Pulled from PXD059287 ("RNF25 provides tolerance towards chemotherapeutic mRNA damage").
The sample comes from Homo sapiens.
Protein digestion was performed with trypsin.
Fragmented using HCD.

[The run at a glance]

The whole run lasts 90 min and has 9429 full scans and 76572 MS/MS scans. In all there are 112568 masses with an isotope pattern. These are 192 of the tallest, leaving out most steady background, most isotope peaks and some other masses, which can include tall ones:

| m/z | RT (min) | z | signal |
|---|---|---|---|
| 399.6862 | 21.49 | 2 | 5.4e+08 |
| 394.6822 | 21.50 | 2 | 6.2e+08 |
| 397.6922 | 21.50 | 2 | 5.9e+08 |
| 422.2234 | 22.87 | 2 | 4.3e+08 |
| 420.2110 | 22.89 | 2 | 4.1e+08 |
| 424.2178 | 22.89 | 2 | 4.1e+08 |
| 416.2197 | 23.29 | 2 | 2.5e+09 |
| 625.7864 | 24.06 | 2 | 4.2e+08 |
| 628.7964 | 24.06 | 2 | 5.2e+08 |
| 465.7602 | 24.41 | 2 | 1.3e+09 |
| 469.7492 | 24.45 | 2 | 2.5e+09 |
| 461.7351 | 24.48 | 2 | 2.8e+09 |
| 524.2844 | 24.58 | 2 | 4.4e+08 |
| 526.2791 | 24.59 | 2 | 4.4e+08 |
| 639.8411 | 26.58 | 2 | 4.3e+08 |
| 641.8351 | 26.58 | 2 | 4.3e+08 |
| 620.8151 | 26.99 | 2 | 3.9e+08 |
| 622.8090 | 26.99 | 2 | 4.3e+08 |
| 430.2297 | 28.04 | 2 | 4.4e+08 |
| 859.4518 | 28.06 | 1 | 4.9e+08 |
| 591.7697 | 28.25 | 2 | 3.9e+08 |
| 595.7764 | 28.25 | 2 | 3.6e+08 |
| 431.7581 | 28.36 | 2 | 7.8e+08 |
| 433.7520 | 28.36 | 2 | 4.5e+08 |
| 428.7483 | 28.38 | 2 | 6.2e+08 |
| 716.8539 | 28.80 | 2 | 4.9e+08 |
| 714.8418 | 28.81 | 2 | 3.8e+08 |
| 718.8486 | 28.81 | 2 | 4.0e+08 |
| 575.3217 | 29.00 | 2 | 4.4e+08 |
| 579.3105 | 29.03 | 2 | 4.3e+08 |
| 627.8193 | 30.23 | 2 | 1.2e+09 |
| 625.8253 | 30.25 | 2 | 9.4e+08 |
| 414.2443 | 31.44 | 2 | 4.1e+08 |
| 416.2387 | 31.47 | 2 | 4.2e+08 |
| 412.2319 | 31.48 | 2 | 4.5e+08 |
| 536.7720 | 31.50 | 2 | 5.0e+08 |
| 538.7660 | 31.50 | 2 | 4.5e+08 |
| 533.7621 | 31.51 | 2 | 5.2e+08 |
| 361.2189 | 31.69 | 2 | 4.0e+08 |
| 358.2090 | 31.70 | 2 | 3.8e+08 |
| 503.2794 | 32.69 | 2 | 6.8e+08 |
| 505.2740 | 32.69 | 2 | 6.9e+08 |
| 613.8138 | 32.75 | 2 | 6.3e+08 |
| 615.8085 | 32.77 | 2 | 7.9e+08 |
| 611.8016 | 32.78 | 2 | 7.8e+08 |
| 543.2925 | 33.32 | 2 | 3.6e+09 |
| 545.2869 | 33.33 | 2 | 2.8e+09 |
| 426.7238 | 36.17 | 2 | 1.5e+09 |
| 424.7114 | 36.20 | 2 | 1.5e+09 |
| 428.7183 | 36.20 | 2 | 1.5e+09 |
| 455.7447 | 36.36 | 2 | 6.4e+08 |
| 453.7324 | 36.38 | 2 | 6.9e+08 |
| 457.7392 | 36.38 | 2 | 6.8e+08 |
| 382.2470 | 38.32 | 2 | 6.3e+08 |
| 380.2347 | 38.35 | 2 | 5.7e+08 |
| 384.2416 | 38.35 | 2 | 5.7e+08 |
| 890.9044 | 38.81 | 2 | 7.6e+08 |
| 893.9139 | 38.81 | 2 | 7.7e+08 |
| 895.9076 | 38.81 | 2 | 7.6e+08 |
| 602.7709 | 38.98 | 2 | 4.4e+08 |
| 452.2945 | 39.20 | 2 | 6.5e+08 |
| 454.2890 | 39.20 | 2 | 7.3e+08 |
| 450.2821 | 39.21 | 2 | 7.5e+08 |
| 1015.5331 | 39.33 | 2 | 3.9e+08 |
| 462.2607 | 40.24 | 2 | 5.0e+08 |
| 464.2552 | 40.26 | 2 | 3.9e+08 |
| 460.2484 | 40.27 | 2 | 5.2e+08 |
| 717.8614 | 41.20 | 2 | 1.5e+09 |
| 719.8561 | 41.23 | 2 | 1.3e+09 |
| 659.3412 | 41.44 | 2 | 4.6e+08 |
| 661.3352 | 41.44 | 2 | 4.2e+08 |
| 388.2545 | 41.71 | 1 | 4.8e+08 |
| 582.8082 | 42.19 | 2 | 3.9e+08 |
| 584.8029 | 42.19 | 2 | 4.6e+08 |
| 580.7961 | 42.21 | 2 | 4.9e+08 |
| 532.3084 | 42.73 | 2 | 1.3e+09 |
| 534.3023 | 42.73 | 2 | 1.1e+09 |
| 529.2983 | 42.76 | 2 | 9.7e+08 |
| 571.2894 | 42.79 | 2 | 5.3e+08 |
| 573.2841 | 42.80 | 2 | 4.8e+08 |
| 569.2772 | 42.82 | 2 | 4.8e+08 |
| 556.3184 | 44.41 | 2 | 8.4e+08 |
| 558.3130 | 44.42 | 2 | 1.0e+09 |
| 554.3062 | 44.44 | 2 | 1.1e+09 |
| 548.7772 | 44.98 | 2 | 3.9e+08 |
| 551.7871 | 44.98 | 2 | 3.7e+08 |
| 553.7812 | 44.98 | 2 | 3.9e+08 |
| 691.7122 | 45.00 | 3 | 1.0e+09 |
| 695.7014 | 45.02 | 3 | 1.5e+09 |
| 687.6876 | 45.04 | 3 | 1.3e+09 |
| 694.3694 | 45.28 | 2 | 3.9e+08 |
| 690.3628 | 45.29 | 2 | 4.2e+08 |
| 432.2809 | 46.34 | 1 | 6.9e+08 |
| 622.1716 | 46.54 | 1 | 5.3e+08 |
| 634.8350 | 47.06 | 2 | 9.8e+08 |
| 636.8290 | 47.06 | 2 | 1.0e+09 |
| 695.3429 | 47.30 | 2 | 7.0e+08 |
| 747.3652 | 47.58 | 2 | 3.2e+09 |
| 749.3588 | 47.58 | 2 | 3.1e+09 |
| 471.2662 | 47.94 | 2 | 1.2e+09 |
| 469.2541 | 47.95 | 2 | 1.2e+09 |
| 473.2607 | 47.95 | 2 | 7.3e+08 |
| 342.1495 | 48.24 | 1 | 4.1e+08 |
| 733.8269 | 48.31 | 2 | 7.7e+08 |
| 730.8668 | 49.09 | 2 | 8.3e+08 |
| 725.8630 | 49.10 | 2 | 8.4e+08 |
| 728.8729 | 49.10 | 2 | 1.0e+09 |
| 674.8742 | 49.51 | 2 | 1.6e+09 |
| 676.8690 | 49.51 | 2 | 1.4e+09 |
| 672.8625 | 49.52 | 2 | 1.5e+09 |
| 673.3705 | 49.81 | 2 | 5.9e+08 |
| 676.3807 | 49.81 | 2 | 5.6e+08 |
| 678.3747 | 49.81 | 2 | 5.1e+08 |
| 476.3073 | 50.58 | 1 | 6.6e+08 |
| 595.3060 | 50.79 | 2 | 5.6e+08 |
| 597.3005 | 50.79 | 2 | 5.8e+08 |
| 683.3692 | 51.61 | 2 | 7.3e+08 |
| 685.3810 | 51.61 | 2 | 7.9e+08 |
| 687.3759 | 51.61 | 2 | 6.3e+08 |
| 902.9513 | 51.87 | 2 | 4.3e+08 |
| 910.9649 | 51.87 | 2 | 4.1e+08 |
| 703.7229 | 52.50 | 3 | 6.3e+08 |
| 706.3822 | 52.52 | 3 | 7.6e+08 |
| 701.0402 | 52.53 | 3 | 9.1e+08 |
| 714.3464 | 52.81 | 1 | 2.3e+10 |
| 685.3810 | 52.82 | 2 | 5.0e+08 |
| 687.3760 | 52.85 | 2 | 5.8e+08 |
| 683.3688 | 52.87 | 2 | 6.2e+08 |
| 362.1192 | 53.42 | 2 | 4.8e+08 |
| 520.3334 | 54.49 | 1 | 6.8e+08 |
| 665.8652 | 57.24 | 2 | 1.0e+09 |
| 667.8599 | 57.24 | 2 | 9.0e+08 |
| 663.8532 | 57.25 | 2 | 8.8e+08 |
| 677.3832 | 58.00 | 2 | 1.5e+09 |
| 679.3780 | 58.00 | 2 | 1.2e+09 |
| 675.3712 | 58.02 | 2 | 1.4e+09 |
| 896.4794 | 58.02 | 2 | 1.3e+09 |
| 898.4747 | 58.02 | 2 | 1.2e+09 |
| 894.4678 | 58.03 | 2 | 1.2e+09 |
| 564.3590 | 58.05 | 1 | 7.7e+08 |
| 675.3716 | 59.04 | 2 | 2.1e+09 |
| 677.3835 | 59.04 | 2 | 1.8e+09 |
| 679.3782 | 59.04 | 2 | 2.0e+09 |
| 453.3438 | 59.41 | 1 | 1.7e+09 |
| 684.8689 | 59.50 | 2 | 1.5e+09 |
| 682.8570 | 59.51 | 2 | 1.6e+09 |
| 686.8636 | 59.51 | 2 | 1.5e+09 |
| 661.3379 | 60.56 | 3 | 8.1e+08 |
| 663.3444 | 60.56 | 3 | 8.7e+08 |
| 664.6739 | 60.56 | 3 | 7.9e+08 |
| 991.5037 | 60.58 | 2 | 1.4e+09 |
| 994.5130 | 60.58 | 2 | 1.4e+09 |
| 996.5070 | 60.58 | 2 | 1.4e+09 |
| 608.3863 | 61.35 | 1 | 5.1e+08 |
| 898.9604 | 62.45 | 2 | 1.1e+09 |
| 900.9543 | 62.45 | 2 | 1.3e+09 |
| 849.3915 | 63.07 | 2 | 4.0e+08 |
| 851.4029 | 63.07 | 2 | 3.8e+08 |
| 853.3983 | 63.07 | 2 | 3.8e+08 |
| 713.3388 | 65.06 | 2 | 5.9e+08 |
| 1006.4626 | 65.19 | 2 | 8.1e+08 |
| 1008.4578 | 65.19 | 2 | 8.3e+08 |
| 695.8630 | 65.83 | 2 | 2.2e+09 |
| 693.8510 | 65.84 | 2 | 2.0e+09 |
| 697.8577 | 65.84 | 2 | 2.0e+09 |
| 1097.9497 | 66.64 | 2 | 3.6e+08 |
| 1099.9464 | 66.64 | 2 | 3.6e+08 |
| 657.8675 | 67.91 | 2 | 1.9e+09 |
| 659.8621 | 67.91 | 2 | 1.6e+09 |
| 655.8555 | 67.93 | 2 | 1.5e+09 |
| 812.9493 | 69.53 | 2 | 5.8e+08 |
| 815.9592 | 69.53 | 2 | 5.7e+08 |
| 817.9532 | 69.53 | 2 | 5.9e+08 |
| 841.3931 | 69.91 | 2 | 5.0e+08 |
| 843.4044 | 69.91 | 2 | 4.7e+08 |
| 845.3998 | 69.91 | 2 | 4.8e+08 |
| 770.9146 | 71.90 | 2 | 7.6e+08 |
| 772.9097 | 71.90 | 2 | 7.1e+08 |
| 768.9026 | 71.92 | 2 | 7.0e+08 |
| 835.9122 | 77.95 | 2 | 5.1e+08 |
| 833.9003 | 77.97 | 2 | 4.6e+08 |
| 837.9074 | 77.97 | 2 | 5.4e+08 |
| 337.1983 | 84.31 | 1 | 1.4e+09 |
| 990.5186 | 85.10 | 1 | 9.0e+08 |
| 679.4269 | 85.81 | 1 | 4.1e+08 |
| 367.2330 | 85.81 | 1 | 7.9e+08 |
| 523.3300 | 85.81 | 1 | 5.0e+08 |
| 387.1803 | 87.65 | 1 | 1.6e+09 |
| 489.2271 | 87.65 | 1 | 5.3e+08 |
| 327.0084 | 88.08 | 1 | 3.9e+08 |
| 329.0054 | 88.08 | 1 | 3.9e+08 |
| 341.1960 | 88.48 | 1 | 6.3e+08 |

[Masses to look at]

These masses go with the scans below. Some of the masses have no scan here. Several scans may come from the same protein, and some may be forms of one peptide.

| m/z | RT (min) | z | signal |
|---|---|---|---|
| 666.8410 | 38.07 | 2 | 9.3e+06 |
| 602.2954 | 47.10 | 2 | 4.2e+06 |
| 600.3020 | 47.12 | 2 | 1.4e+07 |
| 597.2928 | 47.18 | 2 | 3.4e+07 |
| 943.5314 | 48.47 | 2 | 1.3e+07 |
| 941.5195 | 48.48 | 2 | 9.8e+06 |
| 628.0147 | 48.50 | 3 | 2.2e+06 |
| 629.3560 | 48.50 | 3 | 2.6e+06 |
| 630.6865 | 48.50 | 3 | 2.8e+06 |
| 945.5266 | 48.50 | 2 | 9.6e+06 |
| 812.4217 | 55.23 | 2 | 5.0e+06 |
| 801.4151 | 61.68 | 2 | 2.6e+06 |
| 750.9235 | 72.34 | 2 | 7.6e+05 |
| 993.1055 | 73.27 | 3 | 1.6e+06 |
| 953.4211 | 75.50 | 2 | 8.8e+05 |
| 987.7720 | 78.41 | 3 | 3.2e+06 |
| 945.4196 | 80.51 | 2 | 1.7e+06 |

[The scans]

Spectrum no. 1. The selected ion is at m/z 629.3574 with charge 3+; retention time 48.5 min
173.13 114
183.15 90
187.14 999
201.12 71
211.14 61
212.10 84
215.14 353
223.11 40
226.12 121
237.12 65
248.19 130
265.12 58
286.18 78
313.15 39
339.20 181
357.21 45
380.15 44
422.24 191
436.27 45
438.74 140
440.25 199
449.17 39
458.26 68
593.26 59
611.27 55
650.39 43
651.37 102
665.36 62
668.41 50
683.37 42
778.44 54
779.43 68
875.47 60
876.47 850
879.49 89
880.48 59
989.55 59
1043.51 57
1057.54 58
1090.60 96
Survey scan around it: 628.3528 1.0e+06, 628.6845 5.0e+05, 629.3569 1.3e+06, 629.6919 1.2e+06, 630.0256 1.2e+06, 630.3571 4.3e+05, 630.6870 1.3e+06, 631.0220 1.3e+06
Peptide: TIAATPIQTLPQSQSTPK(+4) 99%
Protein: POU domain, class 2, transcription factor 1 (POU2F1, P14859)
Peak identities:
  187.14 a2
  876.47 y8
  215.14 b2
  440.25 b5-H2O
  339.20 b4-H2O
  438.74 y8++
  248.19 y2
  226.12 internal PQ
  651.37 y6
  1090.60 y10
  183.15 internal PI-CO
  879.49 b9-H2O
  286.18 b3
  779.43 y7
  458.26 b5
  211.14 internal PI
  989.55 y9
  880.48 b9-NH3
  778.44 b8-H2O
  668.41 b7
  357.21 b4
  436.27 y4
  650.39 b7-H2O
  313.15 internal PQS

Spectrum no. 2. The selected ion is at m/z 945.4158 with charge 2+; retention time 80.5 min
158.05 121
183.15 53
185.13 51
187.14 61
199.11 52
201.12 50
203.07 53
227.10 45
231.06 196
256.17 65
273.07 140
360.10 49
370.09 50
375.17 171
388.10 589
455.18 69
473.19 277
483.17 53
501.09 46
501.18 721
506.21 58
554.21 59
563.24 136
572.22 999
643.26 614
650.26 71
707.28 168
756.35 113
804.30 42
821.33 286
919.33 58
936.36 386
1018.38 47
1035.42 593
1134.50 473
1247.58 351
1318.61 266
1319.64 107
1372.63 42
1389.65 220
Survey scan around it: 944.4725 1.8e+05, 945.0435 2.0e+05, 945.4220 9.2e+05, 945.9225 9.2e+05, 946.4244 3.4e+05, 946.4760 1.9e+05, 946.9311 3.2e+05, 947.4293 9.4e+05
Peptide: [+42.0106]-DDDIAALVVDNGSGMC[+125.0477]K 90%
Protein: Actin, cytoplasmic 1 (ACTB, P60709)
Peak identities:
  572.22 b5
  501.18 b4
  643.26 b6
  1035.42 y9
  388.10 b3
  1134.50 y10
  936.36 y8
  1247.58 y11
  821.33 y7
  473.19 a4
  1318.61 y12
  1389.65 y13
  231.06 internal DD
  375.17 y2
  707.28 y6
  273.07 b2
  563.24 y4
  158.05 b1
  756.35 b7
  650.26 y5
  256.17 internal IAA
  554.21 b5-H2O
  506.21 y3
  919.33 y8-NH3
  483.17 b4-H2O
  203.07 internal DD-CO
  185.13 internal IA
  370.09 b3-H2O
  360.10 a3
  804.30 y7-NH3
  1372.63 y13-NH3

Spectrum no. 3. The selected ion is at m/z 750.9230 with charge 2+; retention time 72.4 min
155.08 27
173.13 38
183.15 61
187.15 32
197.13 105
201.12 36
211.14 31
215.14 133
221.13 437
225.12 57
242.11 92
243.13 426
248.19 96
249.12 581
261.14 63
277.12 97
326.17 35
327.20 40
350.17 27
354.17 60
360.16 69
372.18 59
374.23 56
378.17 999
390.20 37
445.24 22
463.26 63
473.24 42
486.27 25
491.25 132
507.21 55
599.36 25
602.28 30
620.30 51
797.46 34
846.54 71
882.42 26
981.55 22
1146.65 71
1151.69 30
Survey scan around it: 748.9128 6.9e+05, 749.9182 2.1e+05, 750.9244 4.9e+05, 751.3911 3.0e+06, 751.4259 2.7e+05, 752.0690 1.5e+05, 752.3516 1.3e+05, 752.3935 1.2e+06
Peptide: SGPLGDQPFAGLLPK(+4) 25%
Protein: Mitochondrial mRNA pseudouridine synthase RPUSD3 (RPUSD3, Q6P087), if the peptide is right
Peak identities:
  248.19 y2
  242.11 b3
  1146.65 y11
  846.54 y8

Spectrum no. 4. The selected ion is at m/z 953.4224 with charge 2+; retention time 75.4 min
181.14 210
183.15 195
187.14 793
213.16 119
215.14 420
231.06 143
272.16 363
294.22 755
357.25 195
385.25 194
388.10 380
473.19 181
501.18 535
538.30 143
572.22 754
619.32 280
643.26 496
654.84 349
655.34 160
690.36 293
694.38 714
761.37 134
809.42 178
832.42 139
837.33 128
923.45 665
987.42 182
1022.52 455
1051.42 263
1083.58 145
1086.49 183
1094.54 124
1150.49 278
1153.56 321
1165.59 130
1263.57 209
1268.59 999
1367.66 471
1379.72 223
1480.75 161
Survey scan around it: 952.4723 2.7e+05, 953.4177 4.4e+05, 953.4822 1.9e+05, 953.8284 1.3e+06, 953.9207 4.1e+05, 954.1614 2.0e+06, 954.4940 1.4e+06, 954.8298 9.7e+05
Compared with scan 2, this peptide measures about 16.01 Da heavier. The peaks in common include scan 2's b3, b4, b5 and b6. Moved by the same mass: that scan's y7 to 837.33, y9 to 1051.42, y10 to 1150.49, y11 to 1263.57.
Peptide: [+42.0106]-DDDIAALVVDNGSGM[+15.9949]C[+125.0477]K 90%
Protein: Actin, cytoplasmic 1 (ACTB, P60709)
Peak identities:
  572.22 b5
  501.18 b4
  643.26 b6
  388.10 b3
  1150.49 y10
  1051.42 y9
  1263.57 y11
  1086.49 y10-CH4SO
  987.42 y9-CH4SO
  473.19 a4
  837.33 y7

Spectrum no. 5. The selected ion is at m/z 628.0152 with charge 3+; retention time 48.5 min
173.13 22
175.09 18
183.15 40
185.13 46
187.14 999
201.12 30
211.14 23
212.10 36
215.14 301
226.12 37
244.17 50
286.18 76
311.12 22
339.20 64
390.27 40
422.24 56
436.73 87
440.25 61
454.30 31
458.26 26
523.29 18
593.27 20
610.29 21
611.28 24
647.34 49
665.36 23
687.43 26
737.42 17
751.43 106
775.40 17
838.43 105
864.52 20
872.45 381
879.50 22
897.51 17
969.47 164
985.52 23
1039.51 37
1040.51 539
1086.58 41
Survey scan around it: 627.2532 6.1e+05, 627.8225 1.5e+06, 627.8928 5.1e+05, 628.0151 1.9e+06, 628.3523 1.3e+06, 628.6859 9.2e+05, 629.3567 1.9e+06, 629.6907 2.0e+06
Compared with scan 1, this peptide measures about 4.03 Da lighter. Recurring here: that scan's b2, b3 and b5. Shifted by that mass, divided by the ion's charge: that scan's y2 to 244.17, y6 to 647.34, y7 to 775.40, y8 to 872.45, y8++ to 436.73.
Peptide: TIAATPIQTLPQSQSTPK 99%
Protein: POU domain, class 2, transcription factor 1 (POU2F1, P14859)
Peak identities:
  187.14 a2
  872.45 y8
  215.14 b2
  436.73 y8++
  286.18 b3
  339.20 b4-H2O
  440.25 b5-H2O
  244.17 y2
  647.34 y6
  185.13 internal IA
  1086.58 y10
  183.15 internal PI-CO
  226.12 internal PQ
  458.26 b5
  211.14 internal PI
  879.50 b9-H2O
  775.40 y7
  897.51 b9

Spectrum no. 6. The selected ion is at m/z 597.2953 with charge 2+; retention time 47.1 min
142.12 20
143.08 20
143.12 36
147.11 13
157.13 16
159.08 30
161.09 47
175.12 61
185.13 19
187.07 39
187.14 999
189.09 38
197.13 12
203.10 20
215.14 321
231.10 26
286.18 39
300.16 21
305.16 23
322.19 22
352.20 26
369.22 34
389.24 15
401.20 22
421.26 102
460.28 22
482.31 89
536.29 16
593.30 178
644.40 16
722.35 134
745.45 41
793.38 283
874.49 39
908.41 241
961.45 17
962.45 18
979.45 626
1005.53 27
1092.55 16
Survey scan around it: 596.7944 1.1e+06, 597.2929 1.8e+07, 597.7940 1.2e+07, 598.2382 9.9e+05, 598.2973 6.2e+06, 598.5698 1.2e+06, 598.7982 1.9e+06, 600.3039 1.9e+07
Peptide: TLADAEGDVFR 99%
Protein: Methylmalonate-semialdehyde/malonate-semialdehyde dehydrogenase [acylating], mitochondrial (ALDH6A1, Q02252)
Peak identities:
  187.14 a2
  979.45 y9
  215.14 b2
  793.38 y7
  908.41 y8
  593.30 y5
  722.35 y6
  421.26 y3
  175.12 y1
  286.18 b3
  187.07 internal AD
  159.08 internal AD-CO
  305.16 y2-NH3
  401.20 b4
  322.19 y2
  300.16 internal LAD
  185.13 internal LA
  962.45 y9-H2O isotope
  961.45 y9-H2O
  536.29 y4
  157.13 internal LA-CO
  197.13 b2-H2O
Looks chimeric with: TSMETALALEK, 2+, precursor 597.31. Ions: y1 147.11, b2 189.09, y3 389.24, y4 460.28, y6 644.40, y7 745.45, y8 874.49, y9 1005.53

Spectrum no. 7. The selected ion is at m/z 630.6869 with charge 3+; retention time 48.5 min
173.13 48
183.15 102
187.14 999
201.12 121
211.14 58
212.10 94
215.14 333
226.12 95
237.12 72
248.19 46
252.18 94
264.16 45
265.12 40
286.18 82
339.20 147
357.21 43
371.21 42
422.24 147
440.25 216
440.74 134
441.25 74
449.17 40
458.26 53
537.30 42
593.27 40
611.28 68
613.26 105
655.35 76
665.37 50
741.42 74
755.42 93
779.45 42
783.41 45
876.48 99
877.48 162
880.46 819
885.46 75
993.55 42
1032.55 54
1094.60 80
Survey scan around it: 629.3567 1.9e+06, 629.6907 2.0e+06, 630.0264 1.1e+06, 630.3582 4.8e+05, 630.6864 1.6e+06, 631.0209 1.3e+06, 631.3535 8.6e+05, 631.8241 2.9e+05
Relative to scan 5, this peptide measures about 8.02 Da heavier. Recurring here: scan 5's b2, b3 and b5. Moved by the same mass, divided by the ion's charge: scan 5's y2 to 252.18, y6 to 655.35, y7 to 783.41, y8 to 880.46, y8++ to 440.74.
Peptide: TIAATPIQTLPQSQSTPK(+8) 99%
Protein: POU domain, class 2, transcription factor 1 (POU2F1, P14859)
Peak identities:
  187.14 a2
  880.46 y8
  215.14 b2
  440.25 internal TPIQ
  339.20 b4-H2O
  440.74 y8++
  183.15 internal PI-CO
  226.12 internal PQ
  252.18 y2
  286.18 b3
  1094.60 y10
  655.35 y6
  211.14 internal PI
  458.26 b5
  783.41 y7
  357.21 b4
  993.55 y9
  537.30 b6-H2O

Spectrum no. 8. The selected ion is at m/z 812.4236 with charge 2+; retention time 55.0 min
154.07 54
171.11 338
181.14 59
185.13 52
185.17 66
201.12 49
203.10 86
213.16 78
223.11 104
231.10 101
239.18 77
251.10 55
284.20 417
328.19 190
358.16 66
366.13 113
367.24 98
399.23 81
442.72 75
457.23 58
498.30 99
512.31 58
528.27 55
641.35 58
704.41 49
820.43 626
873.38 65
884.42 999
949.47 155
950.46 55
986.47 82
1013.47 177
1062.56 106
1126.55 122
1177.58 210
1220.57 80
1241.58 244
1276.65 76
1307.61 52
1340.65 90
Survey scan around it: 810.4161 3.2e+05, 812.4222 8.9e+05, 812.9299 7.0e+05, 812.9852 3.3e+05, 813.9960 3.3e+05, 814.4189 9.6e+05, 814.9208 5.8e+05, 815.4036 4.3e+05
Peptide: AVLVDLEPGTM(ox)DSVR(+6) 95%
Protein: Tubulin beta-4B chain (TUBB4B, P68371) (or a close relative)
Peak identities:
  884.42 y8
  820.43 y8-CH4SO
  284.20 b3
  171.11 b2
  1241.58 y11
  1177.58 y11-CH4SO
  328.19 internal LVD
  1013.47 y9
  949.47 y9-CH4SO
  1126.55 y10
  1062.56 y10-CH4SO
  498.30 b5
  367.24 y3
  1340.65 y12
  213.16 internal VL
  1276.65 y12-CH4SO
  442.72 y8++
  185.17 internal VL-CO
  358.16 internal DLE
  181.14 y1
  457.23 internal VDLE

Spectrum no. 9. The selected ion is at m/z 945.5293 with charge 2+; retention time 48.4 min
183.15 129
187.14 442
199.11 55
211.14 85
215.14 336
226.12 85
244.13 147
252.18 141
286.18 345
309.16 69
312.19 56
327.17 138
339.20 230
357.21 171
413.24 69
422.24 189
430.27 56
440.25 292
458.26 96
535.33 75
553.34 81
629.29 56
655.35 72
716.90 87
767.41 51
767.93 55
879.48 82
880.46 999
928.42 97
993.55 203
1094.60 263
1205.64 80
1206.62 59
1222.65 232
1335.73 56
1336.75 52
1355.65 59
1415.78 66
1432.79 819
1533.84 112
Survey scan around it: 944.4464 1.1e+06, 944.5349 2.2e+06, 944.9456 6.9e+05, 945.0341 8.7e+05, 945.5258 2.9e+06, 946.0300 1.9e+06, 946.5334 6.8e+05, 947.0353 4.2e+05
Same neutral mass as scan 7, at another charge and at about the same time. Recurring here: that scan's b3, b4, b5, y2, y6, y8, y9 and y10.
Peptide: TIAATPIQTLPQSQSTPK(+8) 99%
Protein: POU domain, class 2, transcription factor 1 (POU2F1, P14859)
Peak identities:
  880.46 y8
  1432.79 y13
  187.14 a2
  286.18 b3
  215.14 b2
  440.25 internal TPIQ
  1094.60 y10
  1222.65 y11
  339.20 b4-H2O
  993.55 y9
  357.21 b4
  244.13 internal AAT
  252.18 y2
  183.15 internal PI-CO
  1533.84 y14
  458.26 b5
  716.90 y13++
  226.12 internal PQ
  211.14 internal PI
  553.34 internal PIQTL
  655.35 y6
  1415.78 y13-NH3
  312.19 internal TPI
  629.29 internal PQSQST
  430.27 a5
  1335.73 y12
  199.11 internal TP

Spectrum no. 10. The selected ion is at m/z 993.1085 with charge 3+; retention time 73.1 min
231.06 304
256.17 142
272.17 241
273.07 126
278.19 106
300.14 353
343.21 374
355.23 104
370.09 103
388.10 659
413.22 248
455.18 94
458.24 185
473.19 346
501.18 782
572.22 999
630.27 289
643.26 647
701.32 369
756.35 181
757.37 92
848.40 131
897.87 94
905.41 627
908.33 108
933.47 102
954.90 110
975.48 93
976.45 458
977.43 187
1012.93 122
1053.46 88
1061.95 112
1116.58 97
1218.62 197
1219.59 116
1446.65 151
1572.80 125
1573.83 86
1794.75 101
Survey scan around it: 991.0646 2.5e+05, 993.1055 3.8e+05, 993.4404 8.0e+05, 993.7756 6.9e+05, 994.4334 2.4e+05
Against scan 4, this peptide measures about 1071.47 Da heavier. Shared peaks include scan 4's b3, b4, b5 and b6.
Peptide: [+42.0106]-DDDIAALVVDNGSGM[+15.9949]C[+125.0477]K[+114.0429]AGFAGDDAPR 90%
Protein: Actin, cytoplasmic 1 (ACTB, P60709)
Peak identities:
  572.22 b5
  501.18 b4
  388.10 b3
  643.26 b6
  905.41 y9
  976.45 y10
  343.21 y3
  701.32 y7
  473.19 a4
  231.06 internal DD
  272.17 y2
  458.24 y4
  756.35 b7
  1446.65 y12
  256.17 internal IAA
  848.40 y8
  273.07 b2
  1061.95 y19++
  954.90 y17++
  355.23 internal AALV
  370.09 b3-H2O
  1794.75 y16
  897.87 y16++

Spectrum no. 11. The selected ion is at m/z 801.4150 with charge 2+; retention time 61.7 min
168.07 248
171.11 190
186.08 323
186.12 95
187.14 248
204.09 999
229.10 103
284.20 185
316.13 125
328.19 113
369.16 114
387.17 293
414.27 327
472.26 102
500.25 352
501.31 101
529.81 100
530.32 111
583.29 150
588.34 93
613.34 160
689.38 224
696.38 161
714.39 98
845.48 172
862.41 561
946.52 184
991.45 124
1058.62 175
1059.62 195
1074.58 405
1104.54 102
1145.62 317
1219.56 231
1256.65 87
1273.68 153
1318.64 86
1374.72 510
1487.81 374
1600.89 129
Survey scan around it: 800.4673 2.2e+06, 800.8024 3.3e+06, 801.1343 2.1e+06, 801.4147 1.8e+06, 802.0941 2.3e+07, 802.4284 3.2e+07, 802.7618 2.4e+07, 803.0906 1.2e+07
Against scan 8, the neutral mass is about 22.02 Da lighter. The peaks in common include that scan's b2 and b3. Moved by the same mass: scan 8's y8 to 862.41, y9 to 991.45, y10 to 1104.54, y11 to 1219.56, y12 to 1318.64.
Peptide: AVLVDLEPGTMDSVR 90%
Protein: Tubulin beta-4B chain (TUBB4B, P68371) (or a close relative)
Peak identities:
  862.41 y8
  1219.56 y11
  171.11 b2
  284.20 b3
  991.45 y9
  1104.54 y10
  1318.64 y12

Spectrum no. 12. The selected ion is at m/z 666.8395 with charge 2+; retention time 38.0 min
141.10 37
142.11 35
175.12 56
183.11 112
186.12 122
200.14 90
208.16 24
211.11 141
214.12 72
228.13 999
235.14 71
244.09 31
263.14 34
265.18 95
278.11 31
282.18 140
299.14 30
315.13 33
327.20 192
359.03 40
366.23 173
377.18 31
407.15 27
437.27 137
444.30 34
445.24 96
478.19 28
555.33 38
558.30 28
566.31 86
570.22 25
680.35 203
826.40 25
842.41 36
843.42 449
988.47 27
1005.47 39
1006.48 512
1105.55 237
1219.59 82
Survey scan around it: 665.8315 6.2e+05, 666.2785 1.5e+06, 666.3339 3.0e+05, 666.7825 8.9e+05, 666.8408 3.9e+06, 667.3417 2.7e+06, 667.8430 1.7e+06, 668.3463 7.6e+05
Peptide: INVYYNEATGGK(+4) 99%
Protein: Tubulin beta-4B chain (TUBB4B, P68371)
Peak identities:
  228.13 b2
  1006.48 y9
  843.42 y8
  1105.55 y10
  680.35 y7
  327.20 b3
  366.23 y4
  211.11 b2-NH3
  437.27 y5
  186.12 internal NV-CO
  265.18 y3
  200.14 a2
  566.31 y6
  1219.59 y11
  214.12 internal NV
  235.14 internal VY-CO
  263.14 internal VY
  315.13 internal NEA
  278.11 internal YN
  377.18 internal NVY
  244.09 internal NE
  478.19 internal YNEA
  988.47 y9-H2O
  570.22 internal YYNE
  208.16 y2

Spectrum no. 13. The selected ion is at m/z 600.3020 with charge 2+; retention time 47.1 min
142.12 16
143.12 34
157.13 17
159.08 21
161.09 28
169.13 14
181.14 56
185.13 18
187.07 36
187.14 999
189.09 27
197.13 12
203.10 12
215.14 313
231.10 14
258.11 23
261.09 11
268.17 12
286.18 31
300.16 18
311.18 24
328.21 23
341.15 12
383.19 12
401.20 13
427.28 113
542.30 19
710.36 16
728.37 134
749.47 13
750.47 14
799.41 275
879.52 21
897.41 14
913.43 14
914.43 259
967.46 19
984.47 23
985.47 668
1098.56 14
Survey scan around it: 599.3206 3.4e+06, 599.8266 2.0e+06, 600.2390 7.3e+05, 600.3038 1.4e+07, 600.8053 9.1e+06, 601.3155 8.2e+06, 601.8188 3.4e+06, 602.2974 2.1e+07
Against scan 6, the neutral mass is about 6.01 Da heavier. Recurring here: scan 6's b2, b3 and b4. Moved by the same mass: that scan's y2 to 328.21, y3 to 427.28, y4 to 542.30, y6 to 728.37, y7 to 799.41.
Peptide: TLADAEGDVFR(+6) 99%
Protein: Methylmalonate-semialdehyde/malonate-semialdehyde dehydrogenase [acylating], mitochondrial (ALDH6A1, Q02252)
Peak identities:
  187.14 a2
  985.47 y9
  215.14 b2
  799.41 y7
  914.43 y8
  728.37 y6
  427.28 y3
  181.14 y1
  187.07 internal AD
  286.18 b3
  311.18 y2-NH3
  258.11 internal ADA
  328.21 y2
  159.08 internal AD-CO
  967.46 y9-H2O
  542.30 y4
  185.13 internal LA
  300.16 internal LAD
  157.13 internal LA-CO
  710.36 y6-H2O
  897.41 y8-NH3
  1098.56 y10
  401.20 b4
  383.19 b4-H2O
  197.13 b2-H2O
  268.17 b3-H2O

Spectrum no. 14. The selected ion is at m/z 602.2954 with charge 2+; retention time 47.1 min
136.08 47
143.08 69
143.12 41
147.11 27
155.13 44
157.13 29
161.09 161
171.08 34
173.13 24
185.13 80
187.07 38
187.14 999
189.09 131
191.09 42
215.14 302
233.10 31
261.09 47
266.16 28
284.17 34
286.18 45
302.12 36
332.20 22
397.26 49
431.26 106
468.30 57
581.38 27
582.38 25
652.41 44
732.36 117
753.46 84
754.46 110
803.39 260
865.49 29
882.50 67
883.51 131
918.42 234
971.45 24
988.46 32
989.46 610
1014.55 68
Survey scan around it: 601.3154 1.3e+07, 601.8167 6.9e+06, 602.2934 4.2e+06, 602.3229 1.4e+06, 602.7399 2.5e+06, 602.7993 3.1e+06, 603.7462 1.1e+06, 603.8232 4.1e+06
Against scan 6, the neutral mass is about 10.00 Da heavier. The peaks in common include that scan's b2 and b3. Shifted by that mass: scan 6's y2 to 332.20, y3 to 431.26, y6 to 732.36, y7 to 803.39, y8 to 918.42.
Peptide: TLADAEGDVFR(+10) 99%
Protein: Methylmalonate-semialdehyde/malonate-semialdehyde dehydrogenase [acylating], mitochondrial (ALDH6A1, Q02252)
Peak identities:
  187.14 a2
  989.46 y9
  215.14 b2
  803.39 y7
  918.42 y8
  732.36 y6
  431.26 y3
  185.13 y1
  286.18 b3
  187.07 internal AD
  971.45 y9-H2O
  332.20 y2

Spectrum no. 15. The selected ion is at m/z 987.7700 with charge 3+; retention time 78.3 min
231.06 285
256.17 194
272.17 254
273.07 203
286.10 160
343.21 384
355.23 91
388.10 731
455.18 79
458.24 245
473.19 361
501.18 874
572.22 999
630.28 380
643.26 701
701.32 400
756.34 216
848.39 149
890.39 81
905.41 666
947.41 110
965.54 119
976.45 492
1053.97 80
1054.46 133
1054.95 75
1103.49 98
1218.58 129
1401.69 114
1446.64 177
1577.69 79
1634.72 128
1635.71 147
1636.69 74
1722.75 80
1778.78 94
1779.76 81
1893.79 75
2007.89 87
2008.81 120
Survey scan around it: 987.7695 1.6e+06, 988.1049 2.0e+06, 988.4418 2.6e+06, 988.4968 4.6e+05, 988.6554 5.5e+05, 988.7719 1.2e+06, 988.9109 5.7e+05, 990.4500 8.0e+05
Relative to scan 10, the neutral mass is about 16.02 Da lighter. Recurring here: that scan's y2, y3, y4, y7, y8, y9, y10 and y12.
Peptide: [+42.0106]-DDDIAALVVDNGSGMC[+125.0477]K[+114.0429]AGFAGDDAPR 90%
Protein: Actin, cytoplasmic 1 (ACTB, P60709)
Peak identities:
  572.22 b5
  501.18 b4
  388.10 b3
  643.26 b6
  905.41 y9
  976.45 y10
  701.32 y7
  343.21 y3
  630.28 y6
  473.19 a4
  231.06 internal DD
  272.17 y2
  458.24 y4
  756.34 b7
  273.07 b2
  256.17 internal IAA
  1446.64 y12
  848.39 y8
  1635.71 y14 isotope
  1218.58 y11
  1634.72 y14
  1103.49 y20++
  355.23 internal AALV
  1577.69 y13

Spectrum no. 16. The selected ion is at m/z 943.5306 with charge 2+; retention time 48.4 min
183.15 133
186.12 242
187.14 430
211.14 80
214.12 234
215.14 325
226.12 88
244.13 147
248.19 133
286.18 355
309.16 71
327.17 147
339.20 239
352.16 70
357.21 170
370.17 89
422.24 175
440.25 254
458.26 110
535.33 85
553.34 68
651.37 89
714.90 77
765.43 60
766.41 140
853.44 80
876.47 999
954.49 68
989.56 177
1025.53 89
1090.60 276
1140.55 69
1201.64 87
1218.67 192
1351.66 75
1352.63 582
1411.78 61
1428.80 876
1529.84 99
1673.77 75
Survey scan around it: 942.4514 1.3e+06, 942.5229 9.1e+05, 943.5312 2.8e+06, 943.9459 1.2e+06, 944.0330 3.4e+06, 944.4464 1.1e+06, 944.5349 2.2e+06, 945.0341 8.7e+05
The same neutral mass as scan 1, at another charge and at about the same time. Recurring here: scan 1's b3, b4, b5, y2, y6, y8, y9 and y10.
Peptide: TIAATPIQTLPQSQSTPK(+4) 99%
Protein: POU domain, class 2, transcription factor 1 (POU2F1, P14859)
Peak identities:
  876.47 y8
  1428.80 y13
  187.14 a2
  286.18 b3
  215.14 b2
  1090.60 y10
  440.25 b5-H2O
  339.20 b4-H2O
  1218.67 y11
  989.56 y9
  357.21 b4
  244.13 internal AAT
  248.19 y2
  183.15 internal PI-CO
  458.26 b5
  1529.84 y14
  651.37 y6
  226.12 internal PQ
  1201.64 y11-NH3
  211.14 internal PI
  714.90 y13++
  553.34 internal PIQTL
  1411.78 y13-NH3
  765.43 y14++

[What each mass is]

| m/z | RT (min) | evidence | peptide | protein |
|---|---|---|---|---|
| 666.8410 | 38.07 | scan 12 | INVYYNEATGGK(+4) | TUBB4B |
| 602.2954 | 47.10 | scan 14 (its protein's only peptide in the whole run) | TLADAEGDVFR(+10) | ALDH6A1 (rests on one peptide) |
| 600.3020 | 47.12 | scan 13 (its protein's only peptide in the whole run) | TLADAEGDVFR(+6) | ALDH6A1 (rests on one peptide) |
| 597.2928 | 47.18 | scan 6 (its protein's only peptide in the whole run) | TLADAEGDVFR | ALDH6A1 (rests on one peptide) |
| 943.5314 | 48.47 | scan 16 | TIAATPIQTLPQSQSTPK(+4) | POU2F1 |
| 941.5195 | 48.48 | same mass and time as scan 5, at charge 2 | TIAATPIQTLPQSQSTPK | POU2F1 |
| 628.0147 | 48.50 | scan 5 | TIAATPIQTLPQSQSTPK | POU2F1 |
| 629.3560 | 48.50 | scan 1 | TIAATPIQTLPQSQSTPK(+4) | POU2F1 |
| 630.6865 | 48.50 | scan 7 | TIAATPIQTLPQSQSTPK(+8) | POU2F1 |
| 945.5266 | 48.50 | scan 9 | TIAATPIQTLPQSQSTPK(+8) | POU2F1 |
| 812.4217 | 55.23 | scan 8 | AVLVDLEPGTM(ox)DSVR(+6) | TUBB4B (or a close relative) |
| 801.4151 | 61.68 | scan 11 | AVLVDLEPGTMDSVR | TUBB4B (or a close relative) |
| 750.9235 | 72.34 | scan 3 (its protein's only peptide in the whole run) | SGPLGDQPFAGLLPK(+4) (only a guess) | RPUSD3, if the peptide is right (rests on one peptide) |
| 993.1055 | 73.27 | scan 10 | [+42.0106]-DDDIAALVVDNGSGM[+15.9949]C[+125.0477]K[+114.0429]AGFAGDDAPR | ACTB |
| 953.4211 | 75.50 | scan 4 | [+42.0106]-DDDIAALVVDNGSGM[+15.9949]C[+125.0477]K | ACTB |
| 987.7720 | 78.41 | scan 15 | [+42.0106]-DDDIAALVVDNGSGMC[+125.0477]K[+114.0429]AGFAGDDAPR | ACTB |
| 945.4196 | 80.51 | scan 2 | [+42.0106]-DDDIAALVVDNGSGMC[+125.0477]K | ACTB |

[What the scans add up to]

- Scans 2, 4, 10 and 15: 2 peptides of Actin, cytoplasmic 1 (ACTB, P60709). These scans cover residues 2-28 of its 375 residues.
- Scans 8, 11 and 12: 2 peptides of Tubulin beta-4B chain (TUBB4B, P68371). These scans cover residues 47-58 and 63-77 of its 445 residues. 1 of the peptides could also come from a close relative.